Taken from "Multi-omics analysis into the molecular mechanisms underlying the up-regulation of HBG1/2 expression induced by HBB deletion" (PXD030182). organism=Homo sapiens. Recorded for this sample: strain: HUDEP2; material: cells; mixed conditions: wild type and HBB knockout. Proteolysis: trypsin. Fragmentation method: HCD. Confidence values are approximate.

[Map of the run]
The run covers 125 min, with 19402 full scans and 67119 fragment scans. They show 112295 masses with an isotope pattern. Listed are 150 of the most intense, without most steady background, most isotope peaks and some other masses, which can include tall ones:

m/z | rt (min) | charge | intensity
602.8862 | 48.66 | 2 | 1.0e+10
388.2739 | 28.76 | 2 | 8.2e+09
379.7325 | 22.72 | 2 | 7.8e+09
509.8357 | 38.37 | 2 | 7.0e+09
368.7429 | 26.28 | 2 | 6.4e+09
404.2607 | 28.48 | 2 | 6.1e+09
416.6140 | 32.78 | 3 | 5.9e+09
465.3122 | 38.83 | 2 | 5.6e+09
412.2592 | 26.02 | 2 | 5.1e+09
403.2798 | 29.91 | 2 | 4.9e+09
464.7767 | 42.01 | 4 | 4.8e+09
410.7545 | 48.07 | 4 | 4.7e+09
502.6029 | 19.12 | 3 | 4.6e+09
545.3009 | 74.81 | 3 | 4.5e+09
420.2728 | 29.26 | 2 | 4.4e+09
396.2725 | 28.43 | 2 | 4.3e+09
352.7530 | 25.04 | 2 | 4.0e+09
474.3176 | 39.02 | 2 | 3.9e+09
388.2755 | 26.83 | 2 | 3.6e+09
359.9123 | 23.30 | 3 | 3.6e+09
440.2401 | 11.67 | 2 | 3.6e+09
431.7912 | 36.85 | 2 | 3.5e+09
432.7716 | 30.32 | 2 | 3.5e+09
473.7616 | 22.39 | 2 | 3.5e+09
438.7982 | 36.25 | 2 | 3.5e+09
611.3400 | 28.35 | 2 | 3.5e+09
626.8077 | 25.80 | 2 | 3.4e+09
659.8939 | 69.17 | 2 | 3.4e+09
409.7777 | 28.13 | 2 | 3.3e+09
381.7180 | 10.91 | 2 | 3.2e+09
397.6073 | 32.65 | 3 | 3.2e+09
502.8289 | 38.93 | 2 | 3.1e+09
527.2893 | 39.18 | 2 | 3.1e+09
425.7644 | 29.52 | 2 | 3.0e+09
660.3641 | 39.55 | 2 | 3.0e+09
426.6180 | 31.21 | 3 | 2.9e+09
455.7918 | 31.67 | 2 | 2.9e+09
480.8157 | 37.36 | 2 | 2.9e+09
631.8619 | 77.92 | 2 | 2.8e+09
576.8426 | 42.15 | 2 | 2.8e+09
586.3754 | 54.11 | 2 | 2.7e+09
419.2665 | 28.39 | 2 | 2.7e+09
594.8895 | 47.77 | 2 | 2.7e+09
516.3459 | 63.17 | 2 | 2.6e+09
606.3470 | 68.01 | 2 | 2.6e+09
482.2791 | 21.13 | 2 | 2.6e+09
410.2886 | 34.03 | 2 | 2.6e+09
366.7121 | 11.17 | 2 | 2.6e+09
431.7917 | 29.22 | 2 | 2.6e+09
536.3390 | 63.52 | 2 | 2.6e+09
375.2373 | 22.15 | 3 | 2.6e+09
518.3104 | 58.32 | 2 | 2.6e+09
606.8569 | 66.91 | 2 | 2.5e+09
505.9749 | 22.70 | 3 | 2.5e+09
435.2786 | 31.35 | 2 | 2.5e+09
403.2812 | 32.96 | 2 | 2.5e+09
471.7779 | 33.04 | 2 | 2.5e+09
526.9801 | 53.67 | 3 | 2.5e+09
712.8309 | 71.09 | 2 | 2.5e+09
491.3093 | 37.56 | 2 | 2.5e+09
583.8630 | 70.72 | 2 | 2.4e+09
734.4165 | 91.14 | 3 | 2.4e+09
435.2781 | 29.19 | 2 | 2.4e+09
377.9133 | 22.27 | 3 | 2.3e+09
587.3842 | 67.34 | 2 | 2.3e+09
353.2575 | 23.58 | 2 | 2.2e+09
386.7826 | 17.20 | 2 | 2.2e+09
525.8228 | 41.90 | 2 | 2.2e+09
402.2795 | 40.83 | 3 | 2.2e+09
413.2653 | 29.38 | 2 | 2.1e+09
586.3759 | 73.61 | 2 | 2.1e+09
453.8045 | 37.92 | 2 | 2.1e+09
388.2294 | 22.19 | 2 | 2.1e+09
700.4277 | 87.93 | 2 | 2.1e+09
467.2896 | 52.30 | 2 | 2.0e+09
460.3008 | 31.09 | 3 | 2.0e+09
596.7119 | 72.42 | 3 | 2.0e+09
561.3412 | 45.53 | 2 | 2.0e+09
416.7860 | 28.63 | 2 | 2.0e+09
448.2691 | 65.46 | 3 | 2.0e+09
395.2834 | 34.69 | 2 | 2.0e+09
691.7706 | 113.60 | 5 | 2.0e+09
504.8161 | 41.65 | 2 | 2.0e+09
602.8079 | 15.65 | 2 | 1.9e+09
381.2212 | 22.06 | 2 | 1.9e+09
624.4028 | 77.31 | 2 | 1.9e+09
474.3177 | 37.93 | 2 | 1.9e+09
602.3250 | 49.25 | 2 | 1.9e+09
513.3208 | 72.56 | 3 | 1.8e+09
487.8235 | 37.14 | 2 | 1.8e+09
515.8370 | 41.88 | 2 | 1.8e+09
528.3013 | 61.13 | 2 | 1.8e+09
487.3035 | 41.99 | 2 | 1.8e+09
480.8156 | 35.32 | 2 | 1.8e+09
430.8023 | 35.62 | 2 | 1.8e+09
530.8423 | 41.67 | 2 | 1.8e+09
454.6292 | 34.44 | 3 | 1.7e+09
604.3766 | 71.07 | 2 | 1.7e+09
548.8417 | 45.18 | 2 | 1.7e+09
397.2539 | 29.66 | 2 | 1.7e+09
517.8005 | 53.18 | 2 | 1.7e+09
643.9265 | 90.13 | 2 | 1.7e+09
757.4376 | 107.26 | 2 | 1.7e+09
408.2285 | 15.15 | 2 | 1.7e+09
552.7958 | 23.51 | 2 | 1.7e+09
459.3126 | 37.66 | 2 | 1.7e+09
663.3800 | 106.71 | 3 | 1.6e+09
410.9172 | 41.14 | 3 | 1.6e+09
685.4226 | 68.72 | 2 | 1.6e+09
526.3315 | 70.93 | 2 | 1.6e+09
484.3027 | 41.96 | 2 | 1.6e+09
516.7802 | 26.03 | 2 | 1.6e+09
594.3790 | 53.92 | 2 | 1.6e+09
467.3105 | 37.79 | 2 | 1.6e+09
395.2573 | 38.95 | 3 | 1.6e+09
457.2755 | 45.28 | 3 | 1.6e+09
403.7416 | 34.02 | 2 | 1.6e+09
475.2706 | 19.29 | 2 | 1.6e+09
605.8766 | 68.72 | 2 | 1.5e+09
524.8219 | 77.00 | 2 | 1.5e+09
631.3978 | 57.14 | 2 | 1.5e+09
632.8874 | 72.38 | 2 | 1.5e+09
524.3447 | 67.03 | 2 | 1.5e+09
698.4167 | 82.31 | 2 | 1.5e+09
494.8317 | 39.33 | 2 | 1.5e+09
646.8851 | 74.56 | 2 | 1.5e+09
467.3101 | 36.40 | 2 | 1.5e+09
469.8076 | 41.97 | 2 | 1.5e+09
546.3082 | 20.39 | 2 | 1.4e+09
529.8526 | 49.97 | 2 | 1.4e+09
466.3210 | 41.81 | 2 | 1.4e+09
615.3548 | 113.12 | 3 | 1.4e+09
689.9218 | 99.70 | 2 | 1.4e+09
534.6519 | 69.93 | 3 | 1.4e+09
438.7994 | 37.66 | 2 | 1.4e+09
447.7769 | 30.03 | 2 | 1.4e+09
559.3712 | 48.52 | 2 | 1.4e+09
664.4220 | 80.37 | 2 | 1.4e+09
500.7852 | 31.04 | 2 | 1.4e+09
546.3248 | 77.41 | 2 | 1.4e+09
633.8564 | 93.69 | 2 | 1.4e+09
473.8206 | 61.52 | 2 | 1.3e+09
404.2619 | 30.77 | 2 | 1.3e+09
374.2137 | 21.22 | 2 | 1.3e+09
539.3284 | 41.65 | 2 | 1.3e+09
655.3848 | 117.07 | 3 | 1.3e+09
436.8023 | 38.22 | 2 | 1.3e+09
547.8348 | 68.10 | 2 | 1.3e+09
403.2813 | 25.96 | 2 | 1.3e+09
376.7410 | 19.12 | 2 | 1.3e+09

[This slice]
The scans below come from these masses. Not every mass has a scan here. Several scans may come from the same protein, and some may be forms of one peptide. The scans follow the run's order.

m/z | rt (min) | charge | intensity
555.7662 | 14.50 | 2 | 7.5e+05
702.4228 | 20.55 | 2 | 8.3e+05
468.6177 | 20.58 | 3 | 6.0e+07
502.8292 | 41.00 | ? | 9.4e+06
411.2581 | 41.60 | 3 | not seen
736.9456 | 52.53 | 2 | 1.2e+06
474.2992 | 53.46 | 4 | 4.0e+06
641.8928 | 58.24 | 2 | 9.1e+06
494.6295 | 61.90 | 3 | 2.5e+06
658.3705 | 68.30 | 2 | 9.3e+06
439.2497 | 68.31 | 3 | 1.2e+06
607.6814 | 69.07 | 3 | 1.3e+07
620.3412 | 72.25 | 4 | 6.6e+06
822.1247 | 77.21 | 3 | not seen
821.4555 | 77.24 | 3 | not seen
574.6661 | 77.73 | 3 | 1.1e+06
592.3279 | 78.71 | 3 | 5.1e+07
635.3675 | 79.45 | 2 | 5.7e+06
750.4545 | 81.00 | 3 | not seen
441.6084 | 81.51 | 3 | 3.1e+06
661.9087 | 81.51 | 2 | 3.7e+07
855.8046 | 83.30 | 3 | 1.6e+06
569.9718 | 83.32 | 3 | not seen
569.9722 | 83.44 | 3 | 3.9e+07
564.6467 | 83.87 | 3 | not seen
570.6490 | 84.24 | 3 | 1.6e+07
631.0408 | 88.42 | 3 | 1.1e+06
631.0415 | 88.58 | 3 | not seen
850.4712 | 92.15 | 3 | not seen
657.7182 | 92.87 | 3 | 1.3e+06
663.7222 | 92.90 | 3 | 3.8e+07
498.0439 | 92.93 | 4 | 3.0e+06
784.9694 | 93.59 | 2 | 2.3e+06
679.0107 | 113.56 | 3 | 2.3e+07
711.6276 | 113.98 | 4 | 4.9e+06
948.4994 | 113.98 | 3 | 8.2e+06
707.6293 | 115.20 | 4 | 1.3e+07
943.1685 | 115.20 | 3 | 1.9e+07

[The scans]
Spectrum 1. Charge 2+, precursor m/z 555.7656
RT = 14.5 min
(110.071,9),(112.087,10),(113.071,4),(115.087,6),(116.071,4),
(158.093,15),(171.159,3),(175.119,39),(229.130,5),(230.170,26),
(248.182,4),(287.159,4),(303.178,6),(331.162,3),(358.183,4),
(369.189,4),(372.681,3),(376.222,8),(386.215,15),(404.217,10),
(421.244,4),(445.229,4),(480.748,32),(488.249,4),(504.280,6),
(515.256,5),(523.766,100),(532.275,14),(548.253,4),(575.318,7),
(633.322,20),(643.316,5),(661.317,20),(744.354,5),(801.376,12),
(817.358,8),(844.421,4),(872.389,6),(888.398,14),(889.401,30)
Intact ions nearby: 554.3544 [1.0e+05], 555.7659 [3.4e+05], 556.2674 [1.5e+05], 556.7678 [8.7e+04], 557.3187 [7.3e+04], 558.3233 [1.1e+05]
Likeliest peptide: [+229.1629]-C[+71.0371]QEM[+15.9949]GAR (90%)
Source protein: Valine--tRNA ligase, mitochondrial (VARS2, Q5ST30)
Peak assignments: imm. R-NH3 at 112.087 | y1-NH3 at 158.093 | y1 at 175.119 | y2-NH3 at 229.130 | whole tag at 230.170 | y3 at 303.178 | a1 at 376.222 | y4-CH4SO at 386.215 | b1 at 404.217 | a2 at 504.280 | y5-CH4SO at 515.256 | prec-CH4SO 2+ at 523.766 | b2 at 532.275 | a3 at 633.322 | y6-CH4SO at 643.316 | b3 at 661.317 | b4-CH4SO at 744.354 | b5-CH4SO at 801.376

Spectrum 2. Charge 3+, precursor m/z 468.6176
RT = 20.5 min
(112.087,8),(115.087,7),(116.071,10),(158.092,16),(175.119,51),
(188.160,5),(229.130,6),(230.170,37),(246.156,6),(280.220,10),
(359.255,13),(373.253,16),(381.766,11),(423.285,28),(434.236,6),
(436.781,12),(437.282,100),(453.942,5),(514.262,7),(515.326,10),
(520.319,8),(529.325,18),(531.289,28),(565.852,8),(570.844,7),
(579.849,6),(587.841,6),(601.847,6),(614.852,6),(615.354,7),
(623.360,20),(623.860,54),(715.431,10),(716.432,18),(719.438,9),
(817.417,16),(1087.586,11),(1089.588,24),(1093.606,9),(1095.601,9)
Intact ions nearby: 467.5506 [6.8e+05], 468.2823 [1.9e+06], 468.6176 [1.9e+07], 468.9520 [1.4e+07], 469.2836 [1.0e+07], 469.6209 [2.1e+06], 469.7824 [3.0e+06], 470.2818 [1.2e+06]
Likeliest peptide: (tmt)-K(tmt)GTQPSTAR (99%)
Source protein: Structural maintenance of chromosomes protein 4 (SMC4, Q9NTJ3)
Peak assignments: imm. R-NH3 at 112.087 | y1-NH3 at 158.092 | y1 at 175.119 | y2-NH3 at 229.130 | whole tag at 230.170 | y2 at 246.156 | b3 2+ at 373.253 | y4 at 434.236 | b4 2+ at 437.282 | y5-NH3 at 514.262 | b6-H2O 2+ at 520.319 | b6 2+ at 529.325 | y5 at 531.289 | b7-H2O 2+ at 570.844 | b7 2+ at 579.849 | y8 at 817.417

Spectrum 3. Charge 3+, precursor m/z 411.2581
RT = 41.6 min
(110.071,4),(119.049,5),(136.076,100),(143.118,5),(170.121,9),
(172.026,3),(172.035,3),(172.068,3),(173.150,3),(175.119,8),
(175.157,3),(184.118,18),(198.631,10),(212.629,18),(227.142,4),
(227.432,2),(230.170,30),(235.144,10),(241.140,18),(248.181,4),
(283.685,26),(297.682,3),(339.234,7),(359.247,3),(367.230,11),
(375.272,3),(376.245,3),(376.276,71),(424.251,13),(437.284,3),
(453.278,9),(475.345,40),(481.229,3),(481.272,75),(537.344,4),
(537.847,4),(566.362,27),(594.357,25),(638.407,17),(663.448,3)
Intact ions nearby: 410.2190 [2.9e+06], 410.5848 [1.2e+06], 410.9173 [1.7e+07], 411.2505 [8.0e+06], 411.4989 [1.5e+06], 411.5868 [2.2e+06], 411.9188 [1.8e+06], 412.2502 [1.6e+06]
Likeliest peptide: (tmt)-HGGIYVK(tmt) (99%)
Source protein: 1-acyl-sn-glycerol-3-phosphate acyltransferase epsilon (AGPAT5, Q9NUQ2) (or a close relative)
Peak assignments: imm. H at 110.071 | imm. Y at 136.076 | b1 2+ at 184.118 | b2 2+ at 212.629 | whole tag at 230.170 | b3 2+ at 241.140 | b4 2+ at 297.682 | a1 at 339.234 | y1-NH3 at 359.247 | b1 at 367.230 | y1 at 376.276 | b2 at 424.251 | a3 at 453.278 | y2 at 475.345 | b3 at 481.272 | a4 at 566.362 | b4 at 594.357 | y3 at 638.407

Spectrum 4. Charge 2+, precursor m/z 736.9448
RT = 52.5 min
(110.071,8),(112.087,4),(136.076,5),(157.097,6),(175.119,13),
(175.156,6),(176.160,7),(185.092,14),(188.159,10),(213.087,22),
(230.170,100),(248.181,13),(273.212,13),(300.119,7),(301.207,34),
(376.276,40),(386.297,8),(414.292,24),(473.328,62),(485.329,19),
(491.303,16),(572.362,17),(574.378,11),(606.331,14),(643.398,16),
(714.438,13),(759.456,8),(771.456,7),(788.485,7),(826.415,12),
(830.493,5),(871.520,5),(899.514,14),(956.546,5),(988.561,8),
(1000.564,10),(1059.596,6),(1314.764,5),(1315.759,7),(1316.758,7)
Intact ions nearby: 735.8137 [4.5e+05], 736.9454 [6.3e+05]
Likeliest peptide: (tmt)-ALASAAGQTPK(tmt) (99%)
Source protein: Transcription factor E2F2 (E2F2, Q14209)
Peak assignments: whole tag at 230.170 | a1 at 273.212 | b1 at 301.207 | y1 at 376.276 | a2 at 386.297 | b2 at 414.292 | y2 at 473.328 | b3 at 485.329 | b4 at 572.362 | y3 at 574.378 | b5 at 643.398 | b6 at 714.438 | y5 at 759.456 | b7 at 771.456 | y6 at 830.493 | a8 at 871.520 | b8 at 899.514 | y8 at 988.561 | b9 at 1000.564 | y9 at 1059.596

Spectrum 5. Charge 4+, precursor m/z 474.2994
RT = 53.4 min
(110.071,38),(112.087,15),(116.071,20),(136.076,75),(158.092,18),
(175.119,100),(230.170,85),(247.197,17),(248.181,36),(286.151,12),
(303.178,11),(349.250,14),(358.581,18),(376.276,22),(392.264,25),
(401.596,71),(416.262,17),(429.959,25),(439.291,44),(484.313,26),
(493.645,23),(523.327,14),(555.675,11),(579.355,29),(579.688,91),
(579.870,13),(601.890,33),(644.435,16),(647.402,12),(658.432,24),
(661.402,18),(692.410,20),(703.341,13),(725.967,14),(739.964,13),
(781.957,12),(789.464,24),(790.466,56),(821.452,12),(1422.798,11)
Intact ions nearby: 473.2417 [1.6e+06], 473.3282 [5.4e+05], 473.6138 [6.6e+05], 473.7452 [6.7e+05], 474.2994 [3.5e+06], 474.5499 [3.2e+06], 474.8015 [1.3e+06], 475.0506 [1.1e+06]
Likeliest peptide: (tmt)-K(tmt)K(tmt)EELYLQR (99%)
Source protein: Structural maintenance of chromosomes protein 4 (SMC4, Q9NTJ3)
Peak assignments: imm. R-NH3 at 112.087 | imm. Y at 136.076 | y1-NH3 at 158.092 | y1 at 175.119 | whole tag at 230.170 | y2-NH3 at 286.151 | y2 at 303.178 | b3 3+ at 358.581 | b4 3+ at 401.596 | y3 at 416.262 | b5 3+ at 439.291 | b6 3+ at 493.645 | b4 2+ at 601.890 | b5 2+ at 658.432 | y5 at 692.410 | b6 2+ at 739.964 | y6 at 821.452

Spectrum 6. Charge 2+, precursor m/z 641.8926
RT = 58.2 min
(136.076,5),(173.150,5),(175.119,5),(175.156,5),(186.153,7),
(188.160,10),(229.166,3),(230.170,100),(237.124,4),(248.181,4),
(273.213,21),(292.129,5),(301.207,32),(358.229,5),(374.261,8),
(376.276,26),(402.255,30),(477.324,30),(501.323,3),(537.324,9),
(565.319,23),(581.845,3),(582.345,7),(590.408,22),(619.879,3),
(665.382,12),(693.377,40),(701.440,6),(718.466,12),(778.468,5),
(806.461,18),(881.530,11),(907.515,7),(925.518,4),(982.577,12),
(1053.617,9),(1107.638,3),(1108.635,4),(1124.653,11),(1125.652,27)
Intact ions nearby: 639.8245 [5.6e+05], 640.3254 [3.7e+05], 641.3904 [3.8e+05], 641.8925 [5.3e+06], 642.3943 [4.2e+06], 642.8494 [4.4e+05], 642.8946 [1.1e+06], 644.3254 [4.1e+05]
Likeliest peptide: (tmt)-ATYQLTK(tmt) (99%)
Source protein: Valine--tRNA ligase, mitochondrial (VARS2, Q5ST30)
Peak assignments: imm. Y at 136.076 | whole tag at 230.170 | a1 at 273.213 | int(YQ) at 292.129 | b1 at 301.207 | a2 at 374.261 | y1 at 376.276 | b2 at 402.255 | y2 at 477.324 | a3 at 537.324 | b3 at 565.319 | y3 at 590.408 | a4 at 665.382 | b4 at 693.377 | y4-NH3 at 701.440 | y4 at 718.466 | a5 at 778.468 | b5 at 806.461 | y5 at 881.530 | b6 at 907.515 | y6 at 982.577

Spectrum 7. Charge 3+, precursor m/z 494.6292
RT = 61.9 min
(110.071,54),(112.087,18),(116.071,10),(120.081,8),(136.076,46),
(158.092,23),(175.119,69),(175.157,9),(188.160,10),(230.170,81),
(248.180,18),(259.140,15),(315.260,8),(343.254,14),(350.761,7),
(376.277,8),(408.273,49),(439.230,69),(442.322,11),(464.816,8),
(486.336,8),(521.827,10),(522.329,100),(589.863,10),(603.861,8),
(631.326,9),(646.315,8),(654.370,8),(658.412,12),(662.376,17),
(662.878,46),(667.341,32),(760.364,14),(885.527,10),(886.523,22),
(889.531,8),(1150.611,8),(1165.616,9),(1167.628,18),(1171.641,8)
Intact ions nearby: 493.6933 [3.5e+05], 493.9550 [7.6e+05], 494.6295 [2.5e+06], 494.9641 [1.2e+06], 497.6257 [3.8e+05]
Likeliest peptide: (tmt)-LK(tmt)DLDYTR (99%)
Source protein: Guanine nucleotide exchange protein SMCR8 (SMCR8, Q8TEV9)
Peak assignments: imm. R-NH3 at 112.087 | imm. Y at 136.076 | y1-NH3 at 158.092 | y1 at 175.119 | whole tag at 230.170 | y2-NH3 at 259.140 | a1 at 315.260 | b1 at 343.254 | b2 2+ at 350.761 | b3 2+ at 408.273 | y3 at 439.230 | b4 2+ at 464.816 | b5 2+ at 522.329 | b6 2+ at 603.861 | y5 at 667.341

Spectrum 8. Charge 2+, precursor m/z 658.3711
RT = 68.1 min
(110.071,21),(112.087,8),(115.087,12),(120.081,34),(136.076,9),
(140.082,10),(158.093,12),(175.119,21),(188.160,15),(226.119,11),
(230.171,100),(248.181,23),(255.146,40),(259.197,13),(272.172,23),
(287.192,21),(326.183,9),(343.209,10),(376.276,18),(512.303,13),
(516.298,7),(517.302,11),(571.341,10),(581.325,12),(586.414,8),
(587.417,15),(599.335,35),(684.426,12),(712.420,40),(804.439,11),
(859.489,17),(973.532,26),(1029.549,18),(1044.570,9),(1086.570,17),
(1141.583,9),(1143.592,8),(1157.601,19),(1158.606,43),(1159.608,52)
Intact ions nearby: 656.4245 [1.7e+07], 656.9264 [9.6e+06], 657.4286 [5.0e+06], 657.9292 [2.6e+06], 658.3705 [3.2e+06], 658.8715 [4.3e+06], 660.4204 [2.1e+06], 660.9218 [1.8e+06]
Likeliest peptide: (tmt)-GPQSLFNAPR (99%)
Source protein: 28S rRNA (cytosine(4447)-C(5))-methyltransferase (NOP2, P46087)
Peak assignments: imm. R-NH3 at 112.087 | imm. F at 120.081 | y1-NH3 at 158.093 | y1 at 175.119 | int(PQ) at 226.119 | whole tag at 230.171 | y2-NH3 at 255.146 | a1 at 259.197 | y2 at 272.172 | b1 at 287.192 | y3-NH3 at 326.183 | y3 at 343.209 | b3 at 512.303 | a4 at 571.341 | b4-H2O at 581.325 | b4 at 599.335 | a5 at 684.426 | b5 at 712.420 | y7 at 804.439 | b6 at 859.489 | b7 at 973.532 | y9 at 1029.549 | b8 at 1044.570

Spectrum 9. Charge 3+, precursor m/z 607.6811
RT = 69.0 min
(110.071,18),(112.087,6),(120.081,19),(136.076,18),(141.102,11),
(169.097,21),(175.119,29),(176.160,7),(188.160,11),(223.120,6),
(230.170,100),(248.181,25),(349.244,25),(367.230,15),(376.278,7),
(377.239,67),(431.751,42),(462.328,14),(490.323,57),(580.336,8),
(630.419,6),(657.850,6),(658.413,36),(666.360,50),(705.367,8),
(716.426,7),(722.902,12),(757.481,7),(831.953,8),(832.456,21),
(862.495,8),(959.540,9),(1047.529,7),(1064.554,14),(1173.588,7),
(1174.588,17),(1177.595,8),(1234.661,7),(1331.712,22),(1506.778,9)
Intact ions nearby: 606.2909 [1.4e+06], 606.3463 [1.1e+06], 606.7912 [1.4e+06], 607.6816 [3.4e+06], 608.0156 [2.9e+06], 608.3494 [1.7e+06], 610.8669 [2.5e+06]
Likeliest peptide: (tmt)-FLPAVSDENSK(tmt)R (99%)
Source protein: 28S rRNA (cytosine(4447)-C(5))-methyltransferase (NOP2, P46087)
Peak assignments: imm. R-NH3 at 112.087 | imm. F at 120.081 | int(PA-CO) at 141.102 | int(PA) at 169.097 | y1 at 175.119 | whole tag at 230.170 | a1 at 349.244 | y4 2+ at 367.230 | b1 at 377.239 | y5 2+ at 431.751 | a2 at 462.328 | b2 at 490.323 | a4 at 630.419 | y10-NH3 2+ at 657.850 | b4 at 658.413 | y10 2+ at 666.360 | y4-NH3 at 716.426 | y11 2+ at 722.902 | b5 at 757.481 | y5 at 862.495 | b7 at 959.540 | y7-NH3 at 1047.529 | y7 at 1064.554 | y9 at 1234.661 | y10 at 1331.712

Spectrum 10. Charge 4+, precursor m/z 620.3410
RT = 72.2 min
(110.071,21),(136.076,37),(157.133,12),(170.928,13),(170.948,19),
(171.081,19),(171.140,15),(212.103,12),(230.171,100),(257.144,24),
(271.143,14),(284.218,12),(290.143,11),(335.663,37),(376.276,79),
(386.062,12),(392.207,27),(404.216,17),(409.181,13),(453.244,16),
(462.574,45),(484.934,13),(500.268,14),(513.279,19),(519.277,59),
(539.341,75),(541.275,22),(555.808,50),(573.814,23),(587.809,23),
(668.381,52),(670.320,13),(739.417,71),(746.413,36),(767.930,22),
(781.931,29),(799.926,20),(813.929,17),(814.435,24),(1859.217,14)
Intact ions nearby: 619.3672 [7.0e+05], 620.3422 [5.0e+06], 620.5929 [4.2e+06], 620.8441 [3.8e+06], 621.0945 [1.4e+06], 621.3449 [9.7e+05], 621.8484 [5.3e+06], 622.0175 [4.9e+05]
Likeliest peptide: [+229.1629]-C[+71.0371]HEM[+15.9949]K[+229.1629]PNLGAIAEYK[+229.1629] (90%)
Source protein: Structural maintenance of chromosomes protein 4 (SMC4, Q9NTJ3)
Peak assignments: imm. H at 110.071 | imm. Y at 136.076 | int(PN) at 212.103 | whole tag at 230.171 | b2 2+ at 271.143 | b3 2+ at 335.663 | y1 at 376.276 | b5 3+ at 392.207 | b1 at 404.216 | b4 2+ at 409.181 | int(PNLGA) at 453.244 | b7 3+ at 462.574 | b8 3+ at 500.268 | a2 at 513.279 | b9 3+ at 519.277 | y2 at 539.341 | b2 at 541.275 | b5 2+ at 587.809 | y3 at 668.381 | b3 at 670.320 | y4 at 739.417 | b10 2+ at 813.929 | b10 2+ 13C at 814.435

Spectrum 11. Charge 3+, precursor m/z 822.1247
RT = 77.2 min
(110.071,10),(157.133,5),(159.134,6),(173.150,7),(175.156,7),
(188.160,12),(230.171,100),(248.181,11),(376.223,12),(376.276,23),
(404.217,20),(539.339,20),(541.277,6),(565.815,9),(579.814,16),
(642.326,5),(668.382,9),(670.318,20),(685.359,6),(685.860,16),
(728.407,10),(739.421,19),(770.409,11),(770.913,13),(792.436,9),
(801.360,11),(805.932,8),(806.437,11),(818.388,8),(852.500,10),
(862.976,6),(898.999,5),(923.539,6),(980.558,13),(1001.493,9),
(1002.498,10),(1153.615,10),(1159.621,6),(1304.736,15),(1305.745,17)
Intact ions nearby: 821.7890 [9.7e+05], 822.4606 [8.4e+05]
Likeliest peptide: [+229.1629]-C[+71.0371]HEMK[+229.1629]PNLGAIAEYK[+229.1629] selected as M+2 (90%)
Source protein: Structural maintenance of chromosomes protein 4 (SMC4, Q9NTJ3)
Peak assignments: imm. H at 110.071 | whole tag at 230.171 | a1 at 376.223 | y1 at 376.276 | b1 at 404.217 | y2 at 539.339 | b2 at 541.277 | b5 2+ at 579.814 | a3 at 642.326 | y3 at 668.382 | b3 at 670.318 | b7 2+ at 685.359 | b7 2+ 13C at 685.860 | y4 at 739.421 | b9 2+ at 770.409 | b9 2+ 13C at 770.913 | b4 at 801.360 | b10 2+ at 805.932 | b10 2+ 13C at 806.437 | y5 at 852.500 | y6 at 923.539 | y7 at 980.558 | y10 at 1304.736 | y10 13C at 1305.745

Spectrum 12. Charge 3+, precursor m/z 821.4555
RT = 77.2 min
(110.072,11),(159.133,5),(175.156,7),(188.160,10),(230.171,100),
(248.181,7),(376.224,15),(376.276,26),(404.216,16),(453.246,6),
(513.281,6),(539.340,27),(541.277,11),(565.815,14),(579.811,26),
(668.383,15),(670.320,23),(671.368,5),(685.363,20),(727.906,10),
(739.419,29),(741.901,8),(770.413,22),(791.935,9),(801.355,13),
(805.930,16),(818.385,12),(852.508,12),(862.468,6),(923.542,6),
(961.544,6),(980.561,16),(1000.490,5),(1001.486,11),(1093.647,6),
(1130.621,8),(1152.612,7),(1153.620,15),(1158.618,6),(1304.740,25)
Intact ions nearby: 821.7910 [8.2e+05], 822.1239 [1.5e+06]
Relative to scan 10, this peptide measures about 15.99 Da lighter. The peaks in common include that scan's b1, b2, b3, y1, y2, y3 and y4. Moved by the same mass, divided by the ion's charge: scan 10's b5 2+ to 579.811, b10 2+ to 805.930.
Likeliest peptide: [+229.1629]-C[+71.0371]HEMK[+229.1629]PNLGAIAEYK[+229.1629] (90%)
Source protein: Structural maintenance of chromosomes protein 4 (SMC4, Q9NTJ3)
Peak assignments: imm. H at 110.072 | whole tag at 230.171 | a1 at 376.224 | y1 at 376.276 | b1 at 404.216 | int(PNLGA) at 453.246 | a2 at 513.281 | y2 at 539.340 | b2 at 541.277 | b5 2+ at 579.811 | y3 at 668.383 | b3 at 670.320 | b7 2+ at 685.363 | y4 at 739.419 | b8 2+ at 741.901 | b9 2+ at 770.413 | b4 at 801.355 | b10 2+ at 805.930 | y5 at 852.508 | b11 2+ at 862.468 | y6 at 923.542 | y13 2+ at 961.544 | y7 at 980.561 | y8 at 1093.647 | a5 at 1130.621 | b5 at 1158.618 | y10 at 1304.740

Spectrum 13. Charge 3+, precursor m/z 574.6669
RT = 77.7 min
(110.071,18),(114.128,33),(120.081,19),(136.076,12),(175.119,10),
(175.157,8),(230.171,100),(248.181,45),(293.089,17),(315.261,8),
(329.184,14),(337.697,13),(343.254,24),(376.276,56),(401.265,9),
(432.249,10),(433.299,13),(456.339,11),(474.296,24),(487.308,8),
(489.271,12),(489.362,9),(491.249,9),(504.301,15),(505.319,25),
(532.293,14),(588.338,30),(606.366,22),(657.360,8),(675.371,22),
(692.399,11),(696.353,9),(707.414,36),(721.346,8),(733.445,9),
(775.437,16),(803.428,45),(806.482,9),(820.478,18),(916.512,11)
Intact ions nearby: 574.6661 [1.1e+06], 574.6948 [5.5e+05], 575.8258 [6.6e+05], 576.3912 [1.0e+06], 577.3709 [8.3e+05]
Likeliest peptide: (tmt)-LMNSQLVTTEK(tmt) (99%)
Source protein: Beta-galactoside alpha-2,6-sialyltransferase 1 (ST6GAL1, P15907)
Peak assignments: whole tag at 230.171 | a1 at 315.261 | int(SQL) at 329.184 | b1 at 343.254 | y1 at 376.276 | b2 at 474.296 | y2-H2O at 487.308 | y2 at 505.319 | b3 at 588.338 | y3 at 606.366 | b4-H2O at 657.360 | b4 at 675.371 | y4 at 707.414 | a5 at 775.437 | b5 at 803.428 | y5 at 806.482 | b6 at 916.512

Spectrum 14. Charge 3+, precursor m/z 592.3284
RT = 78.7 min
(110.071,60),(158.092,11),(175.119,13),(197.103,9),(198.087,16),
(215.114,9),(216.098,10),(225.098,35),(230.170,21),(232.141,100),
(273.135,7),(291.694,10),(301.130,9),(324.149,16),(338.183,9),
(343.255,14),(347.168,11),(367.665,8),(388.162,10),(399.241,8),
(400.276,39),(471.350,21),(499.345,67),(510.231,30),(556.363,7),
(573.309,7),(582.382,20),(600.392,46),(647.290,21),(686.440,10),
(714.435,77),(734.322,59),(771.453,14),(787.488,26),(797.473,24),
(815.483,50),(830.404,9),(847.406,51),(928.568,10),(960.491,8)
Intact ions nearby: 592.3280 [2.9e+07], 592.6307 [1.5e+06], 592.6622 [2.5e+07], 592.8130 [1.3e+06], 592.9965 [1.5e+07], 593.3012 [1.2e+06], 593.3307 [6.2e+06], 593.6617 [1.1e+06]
Likeliest peptide: (tmt)-LGVTNTIISHYDGR (99%)
Source protein: 28S rRNA (cytosine(4447)-C(5))-methyltransferase (NOP2, P46087)
Peak assignments: imm. H at 110.071 | y1-NH3 at 158.092 | y1 at 175.119 | int(SH-CO) at 197.103 | int(TN-H2O) at 198.087 | y2-NH3 at 215.114 | int(TN) at 216.098 | int(SH) at 225.098 | whole tag at 230.170 | y2 at 232.141 | int(HY-CO) at 273.135 | int(HY) at 301.130 | y5 2+ at 324.149 | int(ISH) at 338.183 | b1 at 343.255 | y3 at 347.168 | y6 2+ at 367.665 | int(SHY) at 388.162 | b2 at 400.276 | a3 at 471.350 | b3 at 499.345 | y4 at 510.231 | b4-H2O at 582.382 | b4 at 600.392 | y5 at 647.290 | a5 at 686.440 | b5 at 714.435 | y6 at 734.322 | a6 at 787.488 | b6-H2O at 797.473 | b6 at 815.483 | y7 at 847.406 | b7 at 928.568 | y8 at 960.491

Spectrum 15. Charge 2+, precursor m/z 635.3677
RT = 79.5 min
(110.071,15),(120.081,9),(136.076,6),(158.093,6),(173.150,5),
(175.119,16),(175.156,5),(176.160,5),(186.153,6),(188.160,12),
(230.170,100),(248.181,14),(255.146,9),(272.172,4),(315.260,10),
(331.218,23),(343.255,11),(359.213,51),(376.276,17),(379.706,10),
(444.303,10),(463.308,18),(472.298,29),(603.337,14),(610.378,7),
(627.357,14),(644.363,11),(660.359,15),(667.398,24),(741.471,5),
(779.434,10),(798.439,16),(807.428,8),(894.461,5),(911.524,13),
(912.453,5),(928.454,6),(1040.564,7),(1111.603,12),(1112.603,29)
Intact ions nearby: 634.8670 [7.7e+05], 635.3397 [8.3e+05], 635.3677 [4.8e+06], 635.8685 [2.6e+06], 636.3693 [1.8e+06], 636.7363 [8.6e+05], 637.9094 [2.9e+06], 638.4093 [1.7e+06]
Likeliest peptide: (tmt)-ELMGFSK(tmt) (99%)
Source protein: Structural maintenance of chromosomes protein 4 (SMC4, Q9NTJ3)
Peak assignments: imm. F at 120.081 | whole tag at 230.170 | a1 at 331.218 | b1 at 359.213 | y1 at 376.276 | a2 at 444.303 | y2 at 463.308 | b2 at 472.298 | b3 at 603.337 | y3 at 610.378 | b4 at 660.359 | y4 at 667.398 | a5 at 779.434 | y5 at 798.439 | b5 at 807.428 | b6 at 894.461 | y6 at 911.524

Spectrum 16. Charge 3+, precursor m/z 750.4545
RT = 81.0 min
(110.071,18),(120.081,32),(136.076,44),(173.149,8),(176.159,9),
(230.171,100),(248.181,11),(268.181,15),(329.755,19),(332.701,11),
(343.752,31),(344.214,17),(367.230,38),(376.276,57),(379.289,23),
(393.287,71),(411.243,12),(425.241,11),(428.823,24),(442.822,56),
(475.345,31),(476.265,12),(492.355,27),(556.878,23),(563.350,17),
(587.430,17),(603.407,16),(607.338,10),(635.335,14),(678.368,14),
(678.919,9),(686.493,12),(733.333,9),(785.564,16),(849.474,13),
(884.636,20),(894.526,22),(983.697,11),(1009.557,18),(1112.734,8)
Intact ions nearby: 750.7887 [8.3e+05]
Likeliest peptide: (tmt)-K(tmt)VVVVEQN(deam)GSFQVK(tmt) (99%)
Source protein: Zinc finger protein 740 (ZNF740, Q8NDX6)
Peak assignments: imm. F at 120.081 | whole tag at 230.171 | b2 2+ at 343.752 | y4-NH3 2+ at 367.230 | y1 at 376.276 | b3 2+ at 393.287 | b4 2+ at 442.822 | y2 at 475.345 | b5 2+ at 492.355 | b6 2+ at 556.878 | b1 at 587.430 | y3 at 603.407 | b2 at 686.493 | b3 at 785.564 | b4 at 884.636 | y6 at 894.526 | b5 at 983.697 | y7 at 1009.557

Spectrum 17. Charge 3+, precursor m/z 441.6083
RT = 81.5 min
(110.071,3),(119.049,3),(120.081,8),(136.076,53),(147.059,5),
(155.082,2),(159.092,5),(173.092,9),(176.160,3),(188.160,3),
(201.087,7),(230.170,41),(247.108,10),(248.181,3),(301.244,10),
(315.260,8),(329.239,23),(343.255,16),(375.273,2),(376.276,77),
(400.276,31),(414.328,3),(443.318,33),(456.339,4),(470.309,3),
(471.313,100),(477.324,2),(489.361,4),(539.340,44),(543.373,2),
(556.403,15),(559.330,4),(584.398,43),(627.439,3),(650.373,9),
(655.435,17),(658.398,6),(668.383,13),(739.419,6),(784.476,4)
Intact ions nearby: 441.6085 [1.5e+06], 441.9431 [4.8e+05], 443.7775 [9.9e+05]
Relative to scan 12, this peptide measures about 1139.54 Da lighter. Shared peaks include that scan's y1, y2, y3 and y4.
Likeliest peptide: (tmt)-LGAIAEYK(tmt) (99%)
Source protein: Structural maintenance of chromosomes protein 4 (SMC4, Q9NTJ3)
Peak assignments: imm. Y at 136.076 | int(AE-CO) at 173.092 | int(AE) at 201.087 | whole tag at 230.170 | a1 at 315.260 | b1 at 343.255 | y1 at 376.276 | b2 at 400.276 | a3 at 443.318 | b3 at 471.313 | y2 at 539.340 | a4 at 556.403 | b4 at 584.398 | a5 at 627.439 | y3-H2O at 650.373 | b5 at 655.435 | y3 at 668.383 | y4 at 739.419 | b6 at 784.476

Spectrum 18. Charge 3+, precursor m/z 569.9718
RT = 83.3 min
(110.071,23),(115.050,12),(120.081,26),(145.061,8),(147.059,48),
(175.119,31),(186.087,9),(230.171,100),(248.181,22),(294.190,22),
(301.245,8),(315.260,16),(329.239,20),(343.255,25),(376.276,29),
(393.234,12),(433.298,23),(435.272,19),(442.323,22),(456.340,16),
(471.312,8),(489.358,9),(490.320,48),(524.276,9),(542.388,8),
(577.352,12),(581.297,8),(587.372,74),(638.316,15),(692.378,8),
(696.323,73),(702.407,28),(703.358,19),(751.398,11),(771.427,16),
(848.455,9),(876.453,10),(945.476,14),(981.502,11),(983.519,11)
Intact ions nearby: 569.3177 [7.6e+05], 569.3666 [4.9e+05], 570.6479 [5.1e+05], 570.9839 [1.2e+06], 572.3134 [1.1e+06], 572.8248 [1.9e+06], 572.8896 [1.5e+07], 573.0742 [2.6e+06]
Likeliest peptide: [+229.1629]-ILDMC[+71.0371]C[+71.0371]APGGK[+229.1629] (90%)
Source protein: 28S rRNA (cytosine(4447)-C(5))-methyltransferase (NOP2, P46087)
Peak assignments: whole tag at 230.171 | y4 2+ at 294.190 | a1 at 315.260 | b1 at 343.255 | y1 at 376.276 | y2 at 433.298 | b2 at 456.340 | y3 at 490.320 | y4 at 587.372 | b4 at 702.407 | a5 at 848.455 | b5 at 876.453

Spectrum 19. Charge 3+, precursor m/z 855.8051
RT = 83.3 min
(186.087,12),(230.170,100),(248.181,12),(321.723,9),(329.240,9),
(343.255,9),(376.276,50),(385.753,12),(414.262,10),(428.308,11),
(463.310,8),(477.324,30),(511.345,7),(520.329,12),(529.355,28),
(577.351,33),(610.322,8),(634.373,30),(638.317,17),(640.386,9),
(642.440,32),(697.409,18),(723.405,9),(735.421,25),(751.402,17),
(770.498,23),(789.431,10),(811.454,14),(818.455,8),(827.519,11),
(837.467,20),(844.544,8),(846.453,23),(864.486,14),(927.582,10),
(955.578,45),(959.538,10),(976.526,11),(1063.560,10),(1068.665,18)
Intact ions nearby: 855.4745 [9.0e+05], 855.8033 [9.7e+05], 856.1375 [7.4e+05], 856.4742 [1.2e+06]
Likeliest peptide: (tmt)-VVTLQGQIIEQSGTM(ox)TGGGSK(tmt) (99%)
Source protein: Structural maintenance of chromosomes protein 4 (SMC4, Q9NTJ3)
Peak assignments: int(QG) at 186.087 | whole tag at 230.170 | b1 at 329.240 | y1 at 376.276 | b2 at 428.308 | y2 at 463.310 | b3-H2O at 511.345 | y3 at 520.329 | b3 at 529.355 | y4 at 577.351 | y5 at 634.373 | b4 at 642.440 | y6 at 735.421 | b5 at 770.498 | y7-CH4SO at 818.455 | b6 at 827.519 | a7 at 927.582 | b7 at 955.578 | y9-CH4SO at 976.526 | y10-CH4SO at 1063.560 | b8 at 1068.665

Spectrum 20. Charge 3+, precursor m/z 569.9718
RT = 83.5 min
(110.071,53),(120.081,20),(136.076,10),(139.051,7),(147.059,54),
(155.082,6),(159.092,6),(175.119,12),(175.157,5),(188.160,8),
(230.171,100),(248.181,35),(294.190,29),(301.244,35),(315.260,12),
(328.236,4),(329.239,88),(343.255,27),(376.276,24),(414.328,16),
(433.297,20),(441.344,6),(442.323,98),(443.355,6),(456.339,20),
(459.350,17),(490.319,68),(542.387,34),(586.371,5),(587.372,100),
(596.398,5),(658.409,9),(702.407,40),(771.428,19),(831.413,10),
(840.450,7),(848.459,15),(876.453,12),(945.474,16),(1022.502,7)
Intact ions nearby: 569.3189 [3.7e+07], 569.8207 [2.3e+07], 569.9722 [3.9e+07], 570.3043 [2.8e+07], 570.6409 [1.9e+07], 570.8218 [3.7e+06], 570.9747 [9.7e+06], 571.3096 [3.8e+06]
Same precursor as scan 18 and at about the same time. Recurring here: that scan's b2, b4, b5, y1, y2, y3, y4 and y4 2+.
Likeliest peptide: [+229.1629]-ILDMC[+71.0371]C[+71.0371]APGGK[+229.1629] (90%)
Source protein: 28S rRNA (cytosine(4447)-C(5))-methyltransferase (NOP2, P46087)
Peak assignments: whole tag at 230.171 | y4 2+ at 294.190 | a1 at 315.260 | b1 at 343.255 | y1 at 376.276 | y2 at 433.297 | b2 at 456.339 | y3 at 490.319 | y4 at 587.372 | y5 at 658.409 | b4 at 702.407 | a5 at 848.459 | b5 at 876.453

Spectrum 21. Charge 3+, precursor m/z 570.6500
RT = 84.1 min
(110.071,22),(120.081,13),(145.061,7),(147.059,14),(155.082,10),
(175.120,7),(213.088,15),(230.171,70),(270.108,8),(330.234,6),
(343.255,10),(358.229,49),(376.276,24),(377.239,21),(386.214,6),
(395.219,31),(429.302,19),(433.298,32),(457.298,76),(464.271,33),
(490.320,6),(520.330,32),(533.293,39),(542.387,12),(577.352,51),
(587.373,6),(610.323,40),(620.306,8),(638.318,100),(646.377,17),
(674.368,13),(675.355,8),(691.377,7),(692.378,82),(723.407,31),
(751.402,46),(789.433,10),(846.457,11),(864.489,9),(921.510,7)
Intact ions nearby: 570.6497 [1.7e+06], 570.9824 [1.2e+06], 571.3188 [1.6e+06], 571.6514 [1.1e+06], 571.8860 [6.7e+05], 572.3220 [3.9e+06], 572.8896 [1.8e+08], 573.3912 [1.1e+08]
Likeliest peptide: [+229.1629]-FSC[+71.0371]IIGPN[+0.9840]GSGK[+229.1629] (90%)
Source protein: Structural maintenance of chromosomes protein 4 (SMC4, Q9NTJ3)
Peak assignments: imm. F at 120.081 | int(GS) at 145.061 | int(GP) at 155.082 | int(PN[+0.9840]) at 213.088 | whole tag at 230.171 | int(GPN[+0.9840]) at 270.108 | y1 at 376.276 | b1 at 377.239 | y6-H2O 2+ at 386.214 | y6 2+ at 395.219 | y2 at 433.298 | b2 at 464.271 | y3 at 520.330 | y4 at 577.352 | a3 at 610.323 | b3-H2O at 620.306 | b3 at 638.318 | y5-H2O at 674.368 | y5-NH3 at 675.355 | y5 at 692.378 | a4 at 723.407 | b4 at 751.402 | y6 at 789.433 | y7 at 846.457 | b5 at 864.489 | b6 at 921.510

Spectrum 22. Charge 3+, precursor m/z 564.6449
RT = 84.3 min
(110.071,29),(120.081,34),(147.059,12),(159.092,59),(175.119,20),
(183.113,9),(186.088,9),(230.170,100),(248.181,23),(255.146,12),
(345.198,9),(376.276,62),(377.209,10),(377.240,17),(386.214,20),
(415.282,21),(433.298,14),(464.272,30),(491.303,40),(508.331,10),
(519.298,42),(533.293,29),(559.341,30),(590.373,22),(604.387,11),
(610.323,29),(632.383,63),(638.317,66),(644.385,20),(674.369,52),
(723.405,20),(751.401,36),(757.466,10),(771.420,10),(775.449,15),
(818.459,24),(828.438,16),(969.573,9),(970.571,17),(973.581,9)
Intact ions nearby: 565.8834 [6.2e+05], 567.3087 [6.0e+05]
Likeliest peptide: [+229.1629]-FSC[+71.0371]IIGPN[-17.0265]GSGK[+229.1629] (40%)
Source protein: Structural maintenance of chromosomes protein 4 (SMC4, Q9NTJ3), if the peptide is right
Peak assignments: imm. F at 120.081 | whole tag at 230.170 | y1 at 376.276 | y6-H2O 2+ at 377.209 | b1 at 377.240 | y6 2+ at 386.214 | y2 at 433.298 | b2 at 464.272 | y9-NH3 2+ at 519.298 | y4-H2O at 559.341 | a3 at 610.323 | b3 at 638.317 | y5 at 674.369 | a4 at 723.405 | b4 at 751.401 | y6 at 771.420 | y7 at 828.438

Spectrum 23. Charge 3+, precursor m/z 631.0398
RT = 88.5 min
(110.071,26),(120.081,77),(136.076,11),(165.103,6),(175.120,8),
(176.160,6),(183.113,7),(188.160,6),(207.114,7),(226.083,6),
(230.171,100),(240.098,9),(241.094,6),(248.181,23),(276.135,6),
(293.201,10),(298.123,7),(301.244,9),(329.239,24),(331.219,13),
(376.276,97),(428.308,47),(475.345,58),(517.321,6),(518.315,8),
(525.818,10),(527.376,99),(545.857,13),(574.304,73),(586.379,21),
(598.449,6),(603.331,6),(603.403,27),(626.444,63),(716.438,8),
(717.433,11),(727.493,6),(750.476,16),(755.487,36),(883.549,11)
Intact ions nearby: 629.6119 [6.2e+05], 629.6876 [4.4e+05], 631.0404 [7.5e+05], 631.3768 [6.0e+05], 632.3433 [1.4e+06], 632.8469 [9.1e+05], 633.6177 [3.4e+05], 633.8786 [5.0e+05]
Relative to scan 16, this peptide measures about 358.24 Da lighter. Shared peaks include that scan's y1, y2 and y3.
Likeliest peptide: (tmt)-VVVVEQNGSFQVK(tmt) (99%)
Source protein: Zinc finger protein 740 (ZNF740, Q8NDX6)
Peak assignments: imm. F at 120.081 | whole tag at 230.171 | int(FQ) at 276.135 | a1 at 301.244 | b1 at 329.239 | y1 at 376.276 | b2 at 428.308 | y2 at 475.345 | b3 at 527.376 | y3-NH3 at 586.379 | a4 at 598.449 | y3 at 603.403 | b4 at 626.444 | a5 at 727.493 | y4 at 750.476 | b5 at 755.487 | b6 at 883.549

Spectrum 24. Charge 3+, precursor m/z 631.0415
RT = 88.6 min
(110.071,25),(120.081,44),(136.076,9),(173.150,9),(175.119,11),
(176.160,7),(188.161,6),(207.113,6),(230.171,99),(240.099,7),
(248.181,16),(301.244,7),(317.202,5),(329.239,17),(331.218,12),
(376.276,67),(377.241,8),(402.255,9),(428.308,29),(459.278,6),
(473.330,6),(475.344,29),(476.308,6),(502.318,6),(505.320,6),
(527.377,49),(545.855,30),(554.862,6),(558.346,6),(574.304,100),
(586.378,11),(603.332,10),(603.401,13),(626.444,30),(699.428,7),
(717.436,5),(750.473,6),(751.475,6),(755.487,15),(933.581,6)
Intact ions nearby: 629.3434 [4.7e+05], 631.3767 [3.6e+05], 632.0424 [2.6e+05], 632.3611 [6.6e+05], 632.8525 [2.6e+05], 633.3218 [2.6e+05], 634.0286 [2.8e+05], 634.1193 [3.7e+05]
Same precursor as scan 23 and at about the same time. Shared peaks include scan 23's b2, b3, b4, b5, y1, y2, y3 and y4.
Likeliest peptide: (tmt)-VVVVEQNGSFQVK(tmt) (99%)
Source protein: Zinc finger protein 740 (ZNF740, Q8NDX6)
Peak assignments: imm. F at 120.081 | whole tag at 230.171 | a1 at 301.244 | b1 at 329.239 | y1 at 376.276 | b2 at 428.308 | y2 at 475.344 | b3 at 527.377 | y3-NH3 at 586.378 | y3 at 603.401 | b4 at 626.444 | y4 at 750.473 | b5 at 755.487

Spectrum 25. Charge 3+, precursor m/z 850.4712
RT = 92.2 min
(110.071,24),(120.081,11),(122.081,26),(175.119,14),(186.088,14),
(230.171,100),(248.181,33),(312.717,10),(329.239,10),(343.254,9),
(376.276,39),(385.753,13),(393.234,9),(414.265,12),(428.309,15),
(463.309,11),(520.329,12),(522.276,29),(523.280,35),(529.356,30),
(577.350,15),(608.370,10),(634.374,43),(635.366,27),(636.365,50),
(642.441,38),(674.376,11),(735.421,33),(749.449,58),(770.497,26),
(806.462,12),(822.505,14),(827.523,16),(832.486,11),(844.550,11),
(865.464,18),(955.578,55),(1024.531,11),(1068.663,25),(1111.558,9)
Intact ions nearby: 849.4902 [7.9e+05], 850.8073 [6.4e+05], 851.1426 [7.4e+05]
Relative to scan 19, the neutral mass is about 16.00 Da lighter. Recurring here: that scan's b7, b8, y1, y2, y3, y4, y5 and y6.
Likeliest peptide: (tmt)-VVTLQGQIIEQSGTMTGGGSK(tmt) (99%)
Source protein: Structural maintenance of chromosomes protein 4 (SMC4, Q9NTJ3)
Peak assignments: int(QG) at 186.088 | whole tag at 230.171 | b1 at 329.239 | y1 at 376.276 | b2 at 428.309 | y2 at 463.309 | y3 at 520.329 | b3 at 529.356 | y4 at 577.350 | y5 at 634.374 | b4 at 642.441 | y6 at 735.421 | b5 at 770.497 | b6 at 827.523 | b7 at 955.578 | y9 at 1024.531 | b8 at 1068.663 | y10 at 1111.558

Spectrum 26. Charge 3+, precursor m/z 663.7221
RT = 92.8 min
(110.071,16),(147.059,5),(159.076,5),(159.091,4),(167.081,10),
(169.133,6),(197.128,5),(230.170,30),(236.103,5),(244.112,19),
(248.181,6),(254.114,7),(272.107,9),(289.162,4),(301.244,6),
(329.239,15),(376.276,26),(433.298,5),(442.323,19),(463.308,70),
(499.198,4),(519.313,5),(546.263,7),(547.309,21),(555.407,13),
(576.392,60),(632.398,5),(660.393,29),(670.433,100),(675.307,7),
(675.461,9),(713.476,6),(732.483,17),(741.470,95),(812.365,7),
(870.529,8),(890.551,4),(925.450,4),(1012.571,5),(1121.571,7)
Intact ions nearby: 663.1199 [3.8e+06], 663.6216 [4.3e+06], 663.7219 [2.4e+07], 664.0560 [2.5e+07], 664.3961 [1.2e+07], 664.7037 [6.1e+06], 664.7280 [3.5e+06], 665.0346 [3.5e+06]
Likeliest peptide: [+229.1629]-VLLDAPC[+71.0371]SGTGVISK[+229.1629] (90%)
Source protein: 28S rRNA (cytosine(4447)-C(5))-methyltransferase (NOP2, P46087)
Peak assignments: int(GT) at 159.076 | whole tag at 230.170 | int(PC[+71.0371]-CO) at 244.112 | int(PC[+71.0371]) at 272.107 | a1 at 301.244 | b1 at 329.239 | y1 at 376.276 | b2 at 442.323 | y2 at 463.308 | b3 at 555.407 | y3 at 576.392 | b4 at 670.433 | y4 at 675.461 | a5 at 713.476 | y5 at 732.483 | b5 at 741.470 | y7 at 890.551 | b7 at 1012.571

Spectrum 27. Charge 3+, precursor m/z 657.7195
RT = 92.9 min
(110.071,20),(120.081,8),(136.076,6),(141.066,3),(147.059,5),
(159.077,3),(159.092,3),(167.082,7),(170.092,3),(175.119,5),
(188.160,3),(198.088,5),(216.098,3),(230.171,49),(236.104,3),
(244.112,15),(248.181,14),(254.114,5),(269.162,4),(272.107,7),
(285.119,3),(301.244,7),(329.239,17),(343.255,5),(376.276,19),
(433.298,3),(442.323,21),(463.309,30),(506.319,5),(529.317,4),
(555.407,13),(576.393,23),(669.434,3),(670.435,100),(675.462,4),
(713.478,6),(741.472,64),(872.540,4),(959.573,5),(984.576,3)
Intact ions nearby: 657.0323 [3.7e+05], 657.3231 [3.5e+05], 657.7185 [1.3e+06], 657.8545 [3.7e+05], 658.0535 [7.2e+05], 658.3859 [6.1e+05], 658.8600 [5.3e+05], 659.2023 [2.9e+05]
Likeliest peptide: [+229.1629]-VLLDAPC[+71.0371]SGT[-18.0106]GVISK[+229.1629] (30%); alternatively [+229.1629]-VLLDAPC[+71.0371]S[-18.0106]GTGVISK[+229.1629] (5%)
Source protein: 28S rRNA (cytosine(4447)-C(5))-methyltransferase (NOP2, P46087), if the peptide is right
Peak assignments under the best match: int(GT[-18.0106]) at 141.066 | int(GT[-18.0106]G) at 198.088 | whole tag at 230.171 | int(PC[+71.0371]-CO) at 244.112 | int(PC[+71.0371]) at 272.107 | int(SGT[-18.0106]G) at 285.119 | a1 at 301.244 | b1 at 329.239 | y1 at 376.276 | b2 at 442.323 | y2 at 463.309 | b3 at 555.407 | y3 at 576.393 | b4 at 670.435 | y4 at 675.462 | a5 at 713.478 | b5 at 741.472 | y7 at 872.540 | y8 at 959.573

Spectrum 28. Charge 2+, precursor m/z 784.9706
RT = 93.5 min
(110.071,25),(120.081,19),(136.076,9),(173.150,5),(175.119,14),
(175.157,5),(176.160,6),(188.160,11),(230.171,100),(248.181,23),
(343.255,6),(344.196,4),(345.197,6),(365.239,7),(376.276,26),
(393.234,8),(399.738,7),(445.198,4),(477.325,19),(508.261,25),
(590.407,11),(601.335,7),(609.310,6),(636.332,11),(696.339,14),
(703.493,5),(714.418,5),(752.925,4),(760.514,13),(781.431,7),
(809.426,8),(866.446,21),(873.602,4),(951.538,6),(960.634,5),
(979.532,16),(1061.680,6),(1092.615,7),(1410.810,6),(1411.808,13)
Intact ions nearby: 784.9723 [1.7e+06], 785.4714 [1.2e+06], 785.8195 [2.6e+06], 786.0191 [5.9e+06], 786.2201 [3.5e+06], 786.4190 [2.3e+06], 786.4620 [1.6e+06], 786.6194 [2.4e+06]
Likeliest peptide: (tmt)-YDTSLGLLTK(tmt) (99%)
Source protein: Transcription factor E2F2 (E2F2, Q14209) (or a close relative)
Peak assignments: imm. Y at 136.076 | whole tag at 230.171 | a1 at 365.239 | y1 at 376.276 | b1 at 393.234 | y2 at 477.325 | b2 at 508.261 | y3 at 590.407 | b3 at 609.310 | b4 at 696.339 | y4 at 703.493 | y5 at 760.514 | a5 at 781.431 | b5 at 809.426 | b6 at 866.446 | y6 at 873.602 | a7 at 951.538 | y7 at 960.634 | b7 at 979.532 | y8 at 1061.680 | b8 at 1092.615

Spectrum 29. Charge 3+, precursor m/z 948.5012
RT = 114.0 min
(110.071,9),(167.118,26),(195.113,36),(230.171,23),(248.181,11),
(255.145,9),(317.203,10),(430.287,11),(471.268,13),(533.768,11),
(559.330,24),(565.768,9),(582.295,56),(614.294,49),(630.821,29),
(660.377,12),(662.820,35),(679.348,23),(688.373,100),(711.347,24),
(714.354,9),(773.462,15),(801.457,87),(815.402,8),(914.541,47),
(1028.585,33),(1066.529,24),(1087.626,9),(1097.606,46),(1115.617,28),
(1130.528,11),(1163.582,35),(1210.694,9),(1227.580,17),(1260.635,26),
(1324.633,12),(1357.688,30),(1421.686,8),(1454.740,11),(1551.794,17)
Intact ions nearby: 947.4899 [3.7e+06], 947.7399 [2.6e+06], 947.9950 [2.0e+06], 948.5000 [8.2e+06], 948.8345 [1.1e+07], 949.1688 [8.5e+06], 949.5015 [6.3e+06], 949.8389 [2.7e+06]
Likeliest peptide: (tmt)-SLEEILNSIPPPPPPAM(ox)TNEAGAPR (99%)
Source protein: Structural maintenance of chromosomes protein 4 (SMC4, Q9NTJ3)
Peak assignments: int(PP-CO) at 167.118 | int(PP) at 195.113 | whole tag at 230.171 | y2-NH3 at 255.145 | b1 at 317.203 | b2 at 430.287 | y5 at 471.268 | y11-CH4SO 2+ at 533.768 | b3 at 559.330 | y11 2+ at 565.768 | y6-H2O at 582.295 | y12 2+ at 614.294 | y13-CH4SO 2+ at 630.821 | a4 at 660.377 | y13 2+ at 662.820 | y14-CH4SO 2+ at 679.348 | b4 at 688.373 | y14 2+ at 711.347 | y7 at 714.354 | a5 at 773.462 | b5 at 801.457 | y8 at 815.402 | b6 at 914.541 | b7 at 1028.585 | y11-CH4SO at 1066.529 | a8 at 1087.626 | b8-H2O at 1097.606 | b8 at 1115.617 | y11 at 1130.528 | y12-CH4SO at 1163.582 | b9-H2O at 1210.694 | y12 at 1227.580 | y13-CH4SO at 1260.635 | y13 at 1324.633 | y14-CH4SO at 1357.688 | y14 at 1421.686 | y15-CH4SO at 1454.740 | y16-CH4SO at 1551.794

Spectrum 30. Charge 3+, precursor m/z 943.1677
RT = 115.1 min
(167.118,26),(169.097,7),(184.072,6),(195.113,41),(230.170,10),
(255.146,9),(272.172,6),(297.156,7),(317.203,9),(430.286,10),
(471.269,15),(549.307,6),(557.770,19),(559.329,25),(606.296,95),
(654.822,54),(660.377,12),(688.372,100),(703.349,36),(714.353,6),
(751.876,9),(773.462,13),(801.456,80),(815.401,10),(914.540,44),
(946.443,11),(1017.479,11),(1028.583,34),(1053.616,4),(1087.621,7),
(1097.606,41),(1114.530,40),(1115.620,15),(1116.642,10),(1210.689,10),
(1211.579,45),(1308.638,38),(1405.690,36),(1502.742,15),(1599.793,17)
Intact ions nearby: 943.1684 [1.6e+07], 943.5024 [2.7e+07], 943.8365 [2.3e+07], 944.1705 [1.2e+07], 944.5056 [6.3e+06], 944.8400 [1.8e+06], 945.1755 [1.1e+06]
Compared with scan 29, the neutral mass is about 16.00 Da lighter. Shared peaks include scan 29's b4, b5, b6, b7, b8, y5, y7 and y8. Moved by the same mass, divided by the ion's charge: scan 29's y11 to 1114.530, y11 2+ to 557.770, y12 to 1211.579, y12 2+ to 606.296, y13 to 1308.638.
Likeliest peptide: (tmt)-SLEEILNSIPPPPPPAMTNEAGAPR (99%)
Source protein: Structural maintenance of chromosomes protein 4 (SMC4, Q9NTJ3)
Peak assignments: int(PP-CO) at 167.118 | int(PA) at 169.097 | int(PP) at 195.113 | whole tag at 230.170 | y2-NH3 at 255.146 | y2 at 272.172 | int(AGAP) at 297.156 | b1 at 317.203 | b2 at 430.286 | y5 at 471.269 | y11 2+ at 557.770 | b3 at 559.329 | y12 2+ at 606.296 | y13 2+ at 654.822 | a4 at 660.377 | b4 at 688.372 | y14 2+ at 703.349 | y7 at 714.353 | y15 2+ at 751.876 | a5 at 773.462 | b5 at 801.456 | y8 at 815.401 | b6 at 914.540 | y9 at 946.443 | y10 at 1017.479 | b7 at 1028.583 | a8 at 1087.621 | b8-H2O at 1097.606 | y11 at 1114.530 | b8 at 1115.620 | b9-H2O at 1210.689 | y12 at 1211.579 | y13 at 1308.638 | y14 at 1405.690 | y15 at 1502.742 | y16 at 1599.793

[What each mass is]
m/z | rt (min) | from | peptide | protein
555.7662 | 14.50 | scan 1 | [+229.1629]-C[+71.0371]QEM[+15.9949]GAR | VARS2
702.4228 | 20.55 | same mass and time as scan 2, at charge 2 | (tmt)-K(tmt)GTQPSTAR | SMC4
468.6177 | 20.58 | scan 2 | (tmt)-K(tmt)GTQPSTAR | SMC4
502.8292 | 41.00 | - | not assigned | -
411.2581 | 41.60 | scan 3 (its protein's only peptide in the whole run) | (tmt)-HGGIYVK(tmt) | AGPAT5 (or a close relative) (rests on one peptide)
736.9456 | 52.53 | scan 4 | (tmt)-ALASAAGQTPK(tmt) | E2F2
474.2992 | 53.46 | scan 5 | (tmt)-K(tmt)K(tmt)EELYLQR | SMC4
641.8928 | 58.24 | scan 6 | (tmt)-ATYQLTK(tmt) | VARS2
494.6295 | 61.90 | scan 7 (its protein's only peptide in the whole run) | (tmt)-LK(tmt)DLDYTR | SMCR8 (rests on one peptide)
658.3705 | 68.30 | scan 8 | (tmt)-GPQSLFNAPR | NOP2
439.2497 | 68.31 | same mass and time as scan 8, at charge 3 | (tmt)-GPQSLFNAPR | NOP2
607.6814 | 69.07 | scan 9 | (tmt)-FLPAVSDENSK(tmt)R | NOP2
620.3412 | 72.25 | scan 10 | [+229.1629]-C[+71.0371]HEM[+15.9949]K[+229.1629]PNLGAIAEYK[+229.1629] | SMC4
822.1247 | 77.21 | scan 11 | [+229.1629]-C[+71.0371]HEMK[+229.1629]PNLGAIAEYK[+229.1629] selected as M+2 | SMC4
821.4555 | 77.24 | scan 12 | [+229.1629]-C[+71.0371]HEMK[+229.1629]PNLGAIAEYK[+229.1629] | SMC4
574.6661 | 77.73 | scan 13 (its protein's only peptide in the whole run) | (tmt)-LMNSQLVTTEK(tmt) | ST6GAL1 (rests on one peptide)
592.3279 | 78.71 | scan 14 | (tmt)-LGVTNTIISHYDGR | NOP2
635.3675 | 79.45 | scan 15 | (tmt)-ELMGFSK(tmt) | SMC4
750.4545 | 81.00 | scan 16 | (tmt)-K(tmt)VVVVEQN(deam)GSFQVK(tmt) | ZNF740
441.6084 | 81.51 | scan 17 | (tmt)-LGAIAEYK(tmt) | SMC4
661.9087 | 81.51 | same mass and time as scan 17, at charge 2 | (tmt)-LGAIAEYK(tmt) | SMC4
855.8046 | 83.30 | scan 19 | (tmt)-VVTLQGQIIEQSGTM(ox)TGGGSK(tmt) | SMC4
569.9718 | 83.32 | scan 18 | [+229.1629]-ILDMC[+71.0371]C[+71.0371]APGGK[+229.1629] | NOP2
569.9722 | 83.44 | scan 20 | [+229.1629]-ILDMC[+71.0371]C[+71.0371]APGGK[+229.1629] | NOP2
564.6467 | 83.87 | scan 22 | [+229.1629]-FSC[+71.0371]IIGPN[-17.0265]GSGK[+229.1629] (only a guess) | SMC4, if the peptide is right
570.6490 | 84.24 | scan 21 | [+229.1629]-FSC[+71.0371]IIGPN[+0.9840]GSGK[+229.1629] | SMC4
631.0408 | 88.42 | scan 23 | (tmt)-VVVVEQNGSFQVK(tmt) | ZNF740
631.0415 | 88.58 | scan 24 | (tmt)-VVVVEQNGSFQVK(tmt) | ZNF740
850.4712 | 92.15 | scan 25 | (tmt)-VVTLQGQIIEQSGTMTGGGSK(tmt) | SMC4
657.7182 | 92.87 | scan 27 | [+229.1629]-VLLDAPC[+71.0371]SGT[-18.0106]GVISK[+229.1629] (only a guess) | NOP2, if the peptide is right
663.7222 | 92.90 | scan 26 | [+229.1629]-VLLDAPC[+71.0371]SGTGVISK[+229.1629] | NOP2
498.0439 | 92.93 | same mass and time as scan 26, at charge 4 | [+229.1629]-VLLDAPC[+71.0371]SGTGVISK[+229.1629] | NOP2
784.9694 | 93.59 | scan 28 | (tmt)-YDTSLGLLTK(tmt) | E2F2 (or a close relative)
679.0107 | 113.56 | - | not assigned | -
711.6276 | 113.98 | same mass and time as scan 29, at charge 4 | (tmt)-SLEEILNSIPPPPPPAM(ox)TNEAGAPR | SMC4
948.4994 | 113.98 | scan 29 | (tmt)-SLEEILNSIPPPPPPAM(ox)TNEAGAPR | SMC4
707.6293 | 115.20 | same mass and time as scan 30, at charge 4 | (tmt)-SLEEILNSIPPPPPPAMTNEAGAPR | SMC4
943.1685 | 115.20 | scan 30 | (tmt)-SLEEILNSIPPPPPPAMTNEAGAPR | SMC4

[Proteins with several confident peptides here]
- Scans 1 and 6: 2 peptides of Valine--tRNA ligase, mitochondrial (VARS2, Q5ST30). These scans cover residues 484-490 and 918-924 of its 1063 residues.
- Scans 2, 5, 10, 11, 12, 15, 17, 19, 21, 25, 29 and 30: 8 peptides of Structural maintenance of chromosomes protein 4 (SMC4, Q9NTJ3). These scans cover residues 4-12, 57-81, 108-119, 484-490, 737-757 and 1083-1106 of its 1288 residues. Scan 22 may belong here too.
- Scans 4 and 28: 2 peptides of Transcription factor E2F2 (E2F2, Q14209). These scans cover residues 7-17 and 130-139 of its 437 residues. 1 of the peptides could also come from a close relative.
- Scans 8, 9, 14, 18, 20 and 26: 5 peptides of 28S rRNA (cytosine(4447)-C(5))-methyltransferase (NOP2, P46087). These scans cover residues 31-42, 93-102, 388-398, 432-445 and 457-471 of its 812 residues. Scan 27 may belong here too.
- Scans 16, 23 and 24: 2 peptides of Zinc finger protein 740 (ZNF740, Q8NDX6). These scans cover residues 83-96 of its 193 residues.